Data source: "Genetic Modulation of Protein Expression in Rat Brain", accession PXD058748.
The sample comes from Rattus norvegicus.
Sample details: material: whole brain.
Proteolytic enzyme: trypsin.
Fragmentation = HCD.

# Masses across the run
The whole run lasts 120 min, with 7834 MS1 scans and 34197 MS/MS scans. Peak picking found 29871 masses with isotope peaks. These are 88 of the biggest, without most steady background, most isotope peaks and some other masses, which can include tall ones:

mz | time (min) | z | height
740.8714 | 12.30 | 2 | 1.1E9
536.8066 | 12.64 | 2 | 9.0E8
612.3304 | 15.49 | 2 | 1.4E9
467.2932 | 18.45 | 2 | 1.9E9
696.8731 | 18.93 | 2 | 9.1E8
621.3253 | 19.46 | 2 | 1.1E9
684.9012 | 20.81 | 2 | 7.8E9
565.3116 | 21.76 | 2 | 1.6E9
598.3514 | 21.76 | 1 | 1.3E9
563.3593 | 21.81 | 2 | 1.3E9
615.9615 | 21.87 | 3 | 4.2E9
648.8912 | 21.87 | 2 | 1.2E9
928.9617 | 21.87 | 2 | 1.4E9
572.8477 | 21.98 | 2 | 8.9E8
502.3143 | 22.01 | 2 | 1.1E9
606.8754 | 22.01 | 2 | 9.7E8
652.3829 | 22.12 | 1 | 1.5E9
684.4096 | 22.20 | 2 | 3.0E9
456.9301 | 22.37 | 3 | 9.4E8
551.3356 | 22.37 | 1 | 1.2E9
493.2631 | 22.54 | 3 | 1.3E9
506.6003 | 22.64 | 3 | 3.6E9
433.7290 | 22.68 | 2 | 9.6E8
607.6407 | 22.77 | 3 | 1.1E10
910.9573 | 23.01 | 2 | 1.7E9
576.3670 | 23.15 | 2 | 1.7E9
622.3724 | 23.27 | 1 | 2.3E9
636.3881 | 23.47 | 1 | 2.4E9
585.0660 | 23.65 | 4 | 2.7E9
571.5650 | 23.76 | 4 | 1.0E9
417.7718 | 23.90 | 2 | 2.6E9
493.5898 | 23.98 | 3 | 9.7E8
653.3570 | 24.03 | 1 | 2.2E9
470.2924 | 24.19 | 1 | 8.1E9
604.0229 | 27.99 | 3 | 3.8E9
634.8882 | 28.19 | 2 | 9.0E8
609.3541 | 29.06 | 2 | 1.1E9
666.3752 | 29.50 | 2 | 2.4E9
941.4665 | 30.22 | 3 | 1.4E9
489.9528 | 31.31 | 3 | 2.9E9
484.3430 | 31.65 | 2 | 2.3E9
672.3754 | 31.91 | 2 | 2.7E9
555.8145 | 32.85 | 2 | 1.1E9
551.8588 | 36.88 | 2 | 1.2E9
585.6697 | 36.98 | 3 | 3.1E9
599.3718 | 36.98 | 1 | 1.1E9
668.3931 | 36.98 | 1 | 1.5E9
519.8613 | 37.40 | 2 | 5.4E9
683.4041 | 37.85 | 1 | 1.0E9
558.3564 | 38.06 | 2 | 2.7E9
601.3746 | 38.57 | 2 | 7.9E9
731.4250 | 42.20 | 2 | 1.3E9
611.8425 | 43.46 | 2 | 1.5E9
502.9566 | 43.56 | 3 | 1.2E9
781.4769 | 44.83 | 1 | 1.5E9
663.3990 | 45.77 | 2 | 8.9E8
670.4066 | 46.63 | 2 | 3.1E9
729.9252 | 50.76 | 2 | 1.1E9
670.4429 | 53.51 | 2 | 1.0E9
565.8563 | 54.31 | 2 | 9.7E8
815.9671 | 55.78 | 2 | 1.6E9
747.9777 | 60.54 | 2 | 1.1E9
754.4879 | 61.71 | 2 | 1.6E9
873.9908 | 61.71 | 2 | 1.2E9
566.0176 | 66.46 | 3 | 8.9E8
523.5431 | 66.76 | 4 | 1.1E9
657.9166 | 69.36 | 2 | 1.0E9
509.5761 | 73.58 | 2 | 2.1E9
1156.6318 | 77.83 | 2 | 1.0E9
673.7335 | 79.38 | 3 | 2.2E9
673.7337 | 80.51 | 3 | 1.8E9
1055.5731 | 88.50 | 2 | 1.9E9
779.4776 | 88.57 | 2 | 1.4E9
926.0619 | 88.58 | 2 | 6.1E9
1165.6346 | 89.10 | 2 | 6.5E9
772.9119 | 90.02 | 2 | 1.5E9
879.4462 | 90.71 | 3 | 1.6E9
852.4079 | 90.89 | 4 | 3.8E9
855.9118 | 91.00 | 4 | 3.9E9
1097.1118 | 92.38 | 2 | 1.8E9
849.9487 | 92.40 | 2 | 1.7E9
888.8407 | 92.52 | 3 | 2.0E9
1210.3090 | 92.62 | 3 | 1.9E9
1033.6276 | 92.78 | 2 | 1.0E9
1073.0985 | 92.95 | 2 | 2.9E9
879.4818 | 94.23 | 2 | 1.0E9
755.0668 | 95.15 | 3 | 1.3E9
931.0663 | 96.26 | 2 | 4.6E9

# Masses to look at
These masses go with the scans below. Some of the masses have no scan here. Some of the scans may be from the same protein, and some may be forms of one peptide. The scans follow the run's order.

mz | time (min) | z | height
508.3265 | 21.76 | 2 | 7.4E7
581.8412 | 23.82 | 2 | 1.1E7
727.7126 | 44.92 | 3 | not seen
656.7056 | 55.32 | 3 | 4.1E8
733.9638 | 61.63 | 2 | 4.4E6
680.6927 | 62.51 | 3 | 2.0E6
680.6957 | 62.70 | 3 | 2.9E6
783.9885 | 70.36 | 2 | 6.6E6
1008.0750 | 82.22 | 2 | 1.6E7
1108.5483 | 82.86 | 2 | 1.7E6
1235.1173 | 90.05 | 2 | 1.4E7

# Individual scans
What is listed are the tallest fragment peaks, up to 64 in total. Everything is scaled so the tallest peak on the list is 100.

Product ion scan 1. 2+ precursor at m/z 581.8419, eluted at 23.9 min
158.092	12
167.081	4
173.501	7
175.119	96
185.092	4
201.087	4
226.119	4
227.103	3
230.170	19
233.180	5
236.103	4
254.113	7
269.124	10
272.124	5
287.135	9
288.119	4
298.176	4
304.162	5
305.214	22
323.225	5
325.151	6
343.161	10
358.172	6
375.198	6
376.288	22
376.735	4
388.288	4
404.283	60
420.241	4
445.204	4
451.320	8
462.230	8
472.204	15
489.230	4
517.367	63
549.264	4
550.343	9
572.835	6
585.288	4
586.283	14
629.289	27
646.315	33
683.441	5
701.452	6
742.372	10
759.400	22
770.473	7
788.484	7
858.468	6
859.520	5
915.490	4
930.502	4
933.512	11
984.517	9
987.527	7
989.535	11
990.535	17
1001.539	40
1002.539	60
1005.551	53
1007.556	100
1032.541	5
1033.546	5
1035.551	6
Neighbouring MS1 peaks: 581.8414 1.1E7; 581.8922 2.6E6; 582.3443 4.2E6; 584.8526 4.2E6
Ions assigned: 158.09 y1-NH3, 167.08 int(PS-H2O), 175.12 y1, 185.09 int(PS), 201.09 int(AE), 254.11 int(PSS-H2O), 272.12 int(PSS), 287.14 y2-NH3, 288.12 int(SAE), 298.18 int(LPS), 304.16 y2, 305.21 whole tag, 343.16 int(PSSA), 358.17 y3-NH3, 375.20 y3, 376.29 a1, 404.28 b1, 445.20 y4-NH3, 462.23 y4, 472.20 int(PSSAE), 517.37 b2, 549.26 y5, 572.84 precursor-H2O++, 629.29 y6-NH3, 646.32 y6, 683.44 b4-H2O, 701.45 b4, 742.37 y7-NH3, 759.40 y7, 770.47 b5-H2O, 788.48 b5, 859.52 b6
Top hit: (+304.21)-VLPSSAER (high)

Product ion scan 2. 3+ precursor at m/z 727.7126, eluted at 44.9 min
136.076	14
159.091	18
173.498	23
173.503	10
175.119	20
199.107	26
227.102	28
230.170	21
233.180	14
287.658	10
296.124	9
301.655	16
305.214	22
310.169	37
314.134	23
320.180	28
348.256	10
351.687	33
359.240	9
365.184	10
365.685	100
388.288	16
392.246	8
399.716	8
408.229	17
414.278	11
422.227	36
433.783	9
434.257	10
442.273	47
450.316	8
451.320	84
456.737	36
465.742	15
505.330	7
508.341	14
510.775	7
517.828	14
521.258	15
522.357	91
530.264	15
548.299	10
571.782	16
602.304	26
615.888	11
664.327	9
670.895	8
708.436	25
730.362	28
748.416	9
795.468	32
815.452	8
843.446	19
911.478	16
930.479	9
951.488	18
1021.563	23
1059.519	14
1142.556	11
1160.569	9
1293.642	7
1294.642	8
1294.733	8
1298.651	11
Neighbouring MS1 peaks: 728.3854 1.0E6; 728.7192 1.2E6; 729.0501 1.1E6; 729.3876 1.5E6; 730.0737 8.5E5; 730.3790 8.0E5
Ions assigned: 159.09 Imm-W, 199.11 int(TP), 227.10 int(PE), 296.12 int(PES-H2O), 301.66 b2++, 305.21 whole tag, 314.13 int(PES), 365.69 b3++, 414.28 a1, 422.23 b4++, 442.27 b1, 451.32 y1, 456.74 b5-H2O++, 465.74 b5++, 505.33 y2-NH3, 521.26 b6-H2O++, 522.36 y2, 530.26 b6++, 571.78 b7-H2O++, 602.30 b2, 708.44 y3, 730.36 b3, 795.47 y4, 815.45 a4, 843.45 b4, 930.48 b5, 1021.56 y6, 1059.52 b6, 1142.56 b7-H2O, 1160.57 b7
Top hit: (+304.21)-HC(+57.02)QLSETPESWAK(+304.21) (high)

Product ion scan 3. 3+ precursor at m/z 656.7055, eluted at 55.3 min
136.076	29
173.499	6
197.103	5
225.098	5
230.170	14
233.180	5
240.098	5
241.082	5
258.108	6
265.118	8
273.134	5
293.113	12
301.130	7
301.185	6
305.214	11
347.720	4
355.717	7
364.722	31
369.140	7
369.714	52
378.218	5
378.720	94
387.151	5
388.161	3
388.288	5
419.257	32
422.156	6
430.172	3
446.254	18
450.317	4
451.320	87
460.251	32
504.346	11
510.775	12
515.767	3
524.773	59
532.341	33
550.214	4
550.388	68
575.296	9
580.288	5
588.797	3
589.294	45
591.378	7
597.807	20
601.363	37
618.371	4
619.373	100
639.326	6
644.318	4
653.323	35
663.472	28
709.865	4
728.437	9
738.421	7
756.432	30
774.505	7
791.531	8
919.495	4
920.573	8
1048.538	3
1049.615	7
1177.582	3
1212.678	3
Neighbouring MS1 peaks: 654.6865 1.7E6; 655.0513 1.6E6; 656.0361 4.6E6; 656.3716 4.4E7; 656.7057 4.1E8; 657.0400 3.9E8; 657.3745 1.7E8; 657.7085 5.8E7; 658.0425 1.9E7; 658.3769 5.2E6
Ions assigned: 136.08 Imm-Y, 197.10 int(SH-CO), 225.10 int(SH), 240.10 int(EQ-H2O), 258.11 int(EQ), 265.12 int(YE-CO), 273.13 int(HY-CO), 293.11 int(YE), 301.13 int(HY), 305.21 whole tag, 369.14 int(EEQ-H2O), 369.71 b4-H2O++, 378.72 b4++, 387.15 int(EEQ), 388.16 int(SHY), 419.26 b1, 422.16 int(YEE), 430.17 int(HYE), 451.32 y1, 460.25 b5++, 504.35 a2, 515.77 b6-H2O++, 524.77 b6++, 532.34 b2, 550.21 int(YEEQ), 550.39 y2, 580.29 b7-H2O++, 589.29 b7++, 591.38 a3, 601.36 b3-H2O, 619.37 b3, 644.32 b8-H2O++, 653.32 b8++, 663.47 y3, 709.87 b9++, 728.44 a4, 738.42 b4-H2O, 756.43 b4, 774.51 y4-NH3, 791.53 y4, 919.50 b5, 920.57 y5, 1048.54 b6, 1049.62 y6, 1177.58 b7, 1212.68 y7
Top hit: (+304.21)-NISHYEEQLVK(+304.21) (high)

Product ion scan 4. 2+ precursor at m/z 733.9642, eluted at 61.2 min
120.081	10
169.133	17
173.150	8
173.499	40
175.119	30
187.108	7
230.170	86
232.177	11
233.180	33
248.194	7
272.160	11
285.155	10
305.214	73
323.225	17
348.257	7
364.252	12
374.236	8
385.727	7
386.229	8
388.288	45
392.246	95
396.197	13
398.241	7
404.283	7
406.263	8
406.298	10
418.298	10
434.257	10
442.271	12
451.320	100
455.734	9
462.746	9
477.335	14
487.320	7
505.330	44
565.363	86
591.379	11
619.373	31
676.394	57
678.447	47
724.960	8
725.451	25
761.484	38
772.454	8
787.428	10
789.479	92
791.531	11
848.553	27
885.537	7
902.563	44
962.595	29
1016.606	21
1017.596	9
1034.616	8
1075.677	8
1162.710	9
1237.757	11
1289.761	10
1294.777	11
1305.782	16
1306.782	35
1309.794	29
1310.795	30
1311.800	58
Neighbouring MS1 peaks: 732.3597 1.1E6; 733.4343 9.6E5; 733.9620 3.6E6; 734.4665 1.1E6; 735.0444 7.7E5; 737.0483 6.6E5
Ions assigned: 285.16 int(ING), 305.21 whole tag, 364.25 a1, 392.25 b1, 398.24 int(INGL), 451.32 y1, 477.34 a2, 487.32 b2-H2O, 505.33 b2, 565.36 y2, 591.38 a3, 619.37 b3, 676.39 b4, 678.45 y3, 724.96 precursor-H2O++, 725.45 precursor-NH3++, 761.48 a5, 772.45 b5-NH3, 789.48 b5, 791.53 y4, 848.55 y5, 885.54 b6-NH3, 902.56 b6, 962.60 y6, 1016.61 b7, 1075.68 y7
Top hit: (+304.21)-SINGLINK(+304.21) (high)

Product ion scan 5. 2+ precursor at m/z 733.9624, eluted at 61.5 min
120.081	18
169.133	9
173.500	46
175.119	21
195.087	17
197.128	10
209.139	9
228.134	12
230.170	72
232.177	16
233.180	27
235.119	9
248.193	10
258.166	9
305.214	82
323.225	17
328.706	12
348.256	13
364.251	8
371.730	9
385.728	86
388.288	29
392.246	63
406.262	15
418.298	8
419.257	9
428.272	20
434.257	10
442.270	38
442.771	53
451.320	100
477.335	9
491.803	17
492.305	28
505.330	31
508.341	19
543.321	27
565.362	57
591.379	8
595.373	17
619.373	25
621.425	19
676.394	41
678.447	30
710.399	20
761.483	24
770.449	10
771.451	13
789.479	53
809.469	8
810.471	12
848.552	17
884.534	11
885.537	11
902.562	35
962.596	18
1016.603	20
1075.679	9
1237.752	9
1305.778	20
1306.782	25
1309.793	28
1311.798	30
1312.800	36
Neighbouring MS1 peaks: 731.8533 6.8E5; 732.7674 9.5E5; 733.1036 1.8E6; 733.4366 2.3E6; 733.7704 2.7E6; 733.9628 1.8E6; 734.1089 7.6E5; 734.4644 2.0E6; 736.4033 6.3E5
Same precursor as scan 4 and at about the same time. Recurring here: that scan's b6, b7, y1, y2, y3, y5, y6 and y7.
Ions assigned: 305.21 whole tag, 364.25 a1, 392.25 b1, 451.32 y1, 477.34 a2, 505.33 b2, 565.36 y2, 591.38 a3, 619.37 b3, 676.39 b4, 678.45 y3, 761.48 a5, 789.48 b5, 848.55 y5, 885.54 b6-NH3, 902.56 b6, 962.60 y6, 1016.60 b7, 1075.68 y7
Top hit: (+304.21)-SINGLINK(+304.21) (high)

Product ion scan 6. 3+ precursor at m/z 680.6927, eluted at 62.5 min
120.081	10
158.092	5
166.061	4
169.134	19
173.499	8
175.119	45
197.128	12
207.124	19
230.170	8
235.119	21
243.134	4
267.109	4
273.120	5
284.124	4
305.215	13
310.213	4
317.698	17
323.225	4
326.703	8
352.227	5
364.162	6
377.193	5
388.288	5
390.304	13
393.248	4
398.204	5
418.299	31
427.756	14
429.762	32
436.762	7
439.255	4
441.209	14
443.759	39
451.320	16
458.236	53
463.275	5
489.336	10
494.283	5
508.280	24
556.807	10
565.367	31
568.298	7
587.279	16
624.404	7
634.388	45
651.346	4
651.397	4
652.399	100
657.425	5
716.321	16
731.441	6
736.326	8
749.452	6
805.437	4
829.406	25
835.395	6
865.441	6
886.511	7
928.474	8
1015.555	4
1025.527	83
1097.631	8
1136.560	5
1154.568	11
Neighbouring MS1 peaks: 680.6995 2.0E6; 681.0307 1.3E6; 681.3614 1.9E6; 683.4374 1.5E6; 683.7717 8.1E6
Ions assigned: 120.08 Imm-F, 158.09 y1-NH3, 169.13 int(PV-CO), 175.12 y1, 197.13 int(PV), 207.12 int(PH-CO), 235.12 int(PH), 243.13 int(LE), 267.11 int(HE), 273.12 y2-NH3, 284.12 int(PAD), 305.22 whole tag, 310.21 int(PVL), 364.16 int(PHE), 390.30 a1, 418.30 b1, 439.26 int(EPVL), 441.21 y4-NH3, 443.76 b5++, 458.24 y4, 508.28 b6++, 556.81 b7++, 565.37 b2, 568.30 int(PVLEE), 587.28 y5, 624.40 a3, 634.39 b3-H2O, 652.40 b3, 716.32 y6, 731.44 b4-H2O, 749.45 b4, 829.41 y7, 886.51 b5, 928.47 y8, 1015.56 b6, 1025.53 y9, 1136.56 y10-H2O, 1154.57 y10
Top hit: (+304.21)-IFSPHEPVLEEPADR (high)

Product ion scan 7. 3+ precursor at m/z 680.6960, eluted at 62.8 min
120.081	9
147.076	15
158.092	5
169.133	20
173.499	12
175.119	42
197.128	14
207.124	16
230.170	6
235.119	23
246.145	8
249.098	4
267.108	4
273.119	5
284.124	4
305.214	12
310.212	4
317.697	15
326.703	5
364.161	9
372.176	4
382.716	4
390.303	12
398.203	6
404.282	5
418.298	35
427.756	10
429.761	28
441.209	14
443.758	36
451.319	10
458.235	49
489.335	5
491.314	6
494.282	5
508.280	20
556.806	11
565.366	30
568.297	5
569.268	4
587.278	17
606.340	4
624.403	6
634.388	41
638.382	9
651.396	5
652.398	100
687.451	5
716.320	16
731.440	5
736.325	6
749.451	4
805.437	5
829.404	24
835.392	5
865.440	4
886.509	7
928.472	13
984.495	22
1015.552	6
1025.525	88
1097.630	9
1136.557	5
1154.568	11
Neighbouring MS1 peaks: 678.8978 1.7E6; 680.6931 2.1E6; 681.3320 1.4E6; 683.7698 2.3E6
Same precursor as scan 6 and at about the same time. Shared peaks include scan 6's y1, y4, y5, y6, y7, y8, y9 and y10.
Ions assigned: 120.08 Imm-F, 158.09 y1-NH3, 169.13 int(PV-CO), 175.12 y1, 197.13 int(PV), 207.12 int(PH-CO), 235.12 int(PH), 249.10 int(HE-H2O), 267.11 int(HE), 273.12 y2-NH3, 284.12 int(PAD), 305.21 whole tag, 310.21 int(PVL), 364.16 int(PHE), 372.18 int(LEE), 390.30 a1, 418.30 b1, 441.21 y4-NH3, 443.76 b5++, 458.24 y4, 508.28 b6++, 556.81 b7++, 565.37 b2, 568.30 int(PVLEE), 569.27 y5-H2O, 587.28 y5, 606.34 b8++, 624.40 a3, 634.39 b3-H2O, 652.40 b3, 716.32 y6, 731.44 b4-H2O, 749.45 b4, 829.40 y7, 886.51 b5, 928.47 y8, 1015.55 b6, 1025.53 y9, 1136.56 y10-H2O, 1154.57 y10
Top hit: (+304.21)-IFSPHEPVLEEPADR (high)

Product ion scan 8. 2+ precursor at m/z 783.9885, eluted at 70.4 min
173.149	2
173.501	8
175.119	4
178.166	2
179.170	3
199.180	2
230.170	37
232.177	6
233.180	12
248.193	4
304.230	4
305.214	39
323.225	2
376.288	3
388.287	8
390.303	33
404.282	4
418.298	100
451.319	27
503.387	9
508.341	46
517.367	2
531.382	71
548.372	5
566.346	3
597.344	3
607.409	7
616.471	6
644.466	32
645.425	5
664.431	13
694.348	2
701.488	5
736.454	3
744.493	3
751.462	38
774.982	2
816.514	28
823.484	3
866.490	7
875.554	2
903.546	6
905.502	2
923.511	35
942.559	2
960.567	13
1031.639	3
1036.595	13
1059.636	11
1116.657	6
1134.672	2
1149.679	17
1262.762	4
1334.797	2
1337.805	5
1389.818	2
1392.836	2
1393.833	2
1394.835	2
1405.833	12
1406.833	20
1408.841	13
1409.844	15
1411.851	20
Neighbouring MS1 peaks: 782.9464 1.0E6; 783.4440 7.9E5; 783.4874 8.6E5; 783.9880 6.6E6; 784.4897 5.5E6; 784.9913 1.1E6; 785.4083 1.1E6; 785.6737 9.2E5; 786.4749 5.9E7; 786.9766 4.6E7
Ions assigned: 305.21 whole tag, 376.29 a1, 404.28 b1, 451.32 y1, 508.34 y2, 517.37 b2, 607.41 y3, 664.43 y4, 751.46 y5, 774.98 precursor-H2O++, 816.51 b5, 875.55 a6, 903.55 b6, 942.56 b7-H2O, 960.57 b7, 1031.64 a8, 1059.64 b8, 1116.66 b9
Top hit: (+304.21)-VLIGESGVGK(+304.21) (fairly high)

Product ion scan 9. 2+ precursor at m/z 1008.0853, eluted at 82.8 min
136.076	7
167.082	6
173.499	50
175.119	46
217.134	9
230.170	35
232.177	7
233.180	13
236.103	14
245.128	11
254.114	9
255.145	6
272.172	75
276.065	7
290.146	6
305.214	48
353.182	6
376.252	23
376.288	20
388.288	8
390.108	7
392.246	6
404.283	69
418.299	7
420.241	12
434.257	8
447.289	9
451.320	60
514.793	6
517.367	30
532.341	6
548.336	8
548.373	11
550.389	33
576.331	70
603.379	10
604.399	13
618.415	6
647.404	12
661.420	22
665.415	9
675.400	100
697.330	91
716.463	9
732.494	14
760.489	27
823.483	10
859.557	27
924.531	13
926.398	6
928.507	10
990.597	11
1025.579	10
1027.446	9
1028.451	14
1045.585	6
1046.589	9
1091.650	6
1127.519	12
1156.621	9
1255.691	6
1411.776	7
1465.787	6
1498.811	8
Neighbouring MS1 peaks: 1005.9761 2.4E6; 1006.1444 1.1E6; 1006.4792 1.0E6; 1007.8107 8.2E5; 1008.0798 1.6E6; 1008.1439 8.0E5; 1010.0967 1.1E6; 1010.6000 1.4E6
Ions assigned: 305.21 whole tag, 376.29 a1, 404.28 b1, 451.32 y1, 517.37 b2, 550.39 y2, 604.40 b3, 647.40 y3-H2O, 661.42 b4, 665.42 y3, 732.49 a5, 760.49 b5, 823.48 y5, 859.56 b6, 924.53 y6, 990.60 b7, 1025.58 y7, 1091.65 b8, 1156.62 y8, 1255.69 y9, 1411.78 y11, 1465.79 b12, 1498.81 y12
Top hit: (+304.21)-VLSGVVMTTGTDVK(+304.21) (high)

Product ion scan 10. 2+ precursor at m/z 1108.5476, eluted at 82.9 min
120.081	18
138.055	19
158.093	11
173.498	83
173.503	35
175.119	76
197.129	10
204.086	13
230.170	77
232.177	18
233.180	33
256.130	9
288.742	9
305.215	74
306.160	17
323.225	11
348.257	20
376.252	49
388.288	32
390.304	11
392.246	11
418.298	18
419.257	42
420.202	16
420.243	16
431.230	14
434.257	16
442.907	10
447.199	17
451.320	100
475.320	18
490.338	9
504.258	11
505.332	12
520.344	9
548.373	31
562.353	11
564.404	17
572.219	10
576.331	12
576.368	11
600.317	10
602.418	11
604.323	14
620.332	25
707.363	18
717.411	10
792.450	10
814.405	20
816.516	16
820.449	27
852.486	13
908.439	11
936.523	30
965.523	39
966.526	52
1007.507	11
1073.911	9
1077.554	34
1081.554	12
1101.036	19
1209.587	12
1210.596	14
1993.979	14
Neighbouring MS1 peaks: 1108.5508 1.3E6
Ions assigned: 120.08 Imm-F, 158.09 y1-NH3, 175.12 y1, 305.22 whole tag, 306.16 y2, 419.26 b1, 420.20 y3, 604.32 y5, 620.33 b3, 707.36 b4, 717.41 y6, 908.44 b6, 965.52 y8, 1007.51 b7, 1209.59 y10, 1210.60 y10 M+1
Top hit: (+304.21)-NNSSSNVEDTFIALNMR (high)

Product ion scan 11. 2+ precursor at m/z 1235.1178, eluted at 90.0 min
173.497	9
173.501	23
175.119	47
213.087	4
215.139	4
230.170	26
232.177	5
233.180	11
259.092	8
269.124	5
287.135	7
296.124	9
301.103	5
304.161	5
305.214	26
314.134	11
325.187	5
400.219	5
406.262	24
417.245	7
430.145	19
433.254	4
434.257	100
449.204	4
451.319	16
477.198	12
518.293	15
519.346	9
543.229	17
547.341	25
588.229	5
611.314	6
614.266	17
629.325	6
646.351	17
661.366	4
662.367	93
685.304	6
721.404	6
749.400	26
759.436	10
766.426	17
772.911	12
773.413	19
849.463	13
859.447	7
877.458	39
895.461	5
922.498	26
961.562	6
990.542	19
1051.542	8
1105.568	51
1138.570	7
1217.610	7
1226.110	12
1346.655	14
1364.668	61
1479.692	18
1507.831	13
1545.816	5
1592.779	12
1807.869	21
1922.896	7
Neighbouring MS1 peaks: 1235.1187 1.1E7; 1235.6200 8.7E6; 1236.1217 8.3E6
Ions assigned: 175.12 y1, 215.14 int(TL), 287.14 y2-NH3, 296.12 int(EPS-H2O), 304.16 y2, 305.21 whole tag, 314.13 int(EPS), 400.22 y3-NH3, 406.26 a1, 417.25 y3, 434.26 b1, 477.20 int(PSEY), 518.29 y4, 519.35 a2, 547.34 b2, 629.33 y5-NH3, 646.35 y5, 662.37 b3, 721.40 a4, 749.40 b4, 759.44 y6, 849.46 a5, 859.45 b5-H2O, 877.46 b5, 922.50 y7, 990.54 b6, 1051.54 y8, 1105.57 b7, 1138.57 y9, 1217.61 y10-H2O, 1226.11 precursor-H2O++, 1346.66 y11-H2O, 1364.67 y11, 1479.69 y12, 1592.78 y13, 1807.87 y15, 1922.90 y16
Top hit: (+304.21)-ELDSQLDEPSEYIQTLER (high)

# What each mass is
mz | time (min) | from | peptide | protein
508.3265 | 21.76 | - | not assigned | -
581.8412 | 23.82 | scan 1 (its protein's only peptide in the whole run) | (+304.21)-VLPSSAER | KIAA1671 homolog (A0A0G2JZ88) (rests on one peptide)
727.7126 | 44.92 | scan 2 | (+304.21)-HC(+57.02)QLSETPESWAK(+304.21) | Nup98
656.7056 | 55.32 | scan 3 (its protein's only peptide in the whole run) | (+304.21)-NISHYEEQLVK(+304.21) | Prkar2a (rests on one peptide)
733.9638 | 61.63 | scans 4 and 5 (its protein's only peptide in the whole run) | (+304.21)-SINGLINK(+304.21) | Pre-mRNA-splicing factor CWC22 homolog (A0ABK0LKE9) (rests on one peptide)
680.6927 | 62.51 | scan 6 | (+304.21)-IFSPHEPVLEEPADR | Adarb1
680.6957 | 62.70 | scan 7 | (+304.21)-IFSPHEPVLEEPADR | Adarb1
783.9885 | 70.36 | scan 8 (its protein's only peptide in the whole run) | (+304.21)-VLIGESGVGK(+304.21) | Rab25 (rests on one peptide)
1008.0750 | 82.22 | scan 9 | (+304.21)-VLSGVVMTTGTDVK(+304.21) | Adarb1
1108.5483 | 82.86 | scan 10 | (+304.21)-NNSSSNVEDTFIALNMR | Nup98
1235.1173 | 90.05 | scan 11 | (+304.21)-ELDSQLDEPSEYIQTLER | Nup98

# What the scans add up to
- Scans 2, 10 and 11: 3 peptides of Nuclear pore complex protein Nup98-Nup96 (Nup98, P49793). These scans cover residues 678-694, 1284-1301 and 1588-1600 of its 1816 residues.
- Scans 6, 7 and 9: 2 peptides of Adenosine deaminase, RNA-specific, B1 (Adarb1, A0A0G2JUX0). These scans cover residues 357-370 and 462-476 of its 707 residues.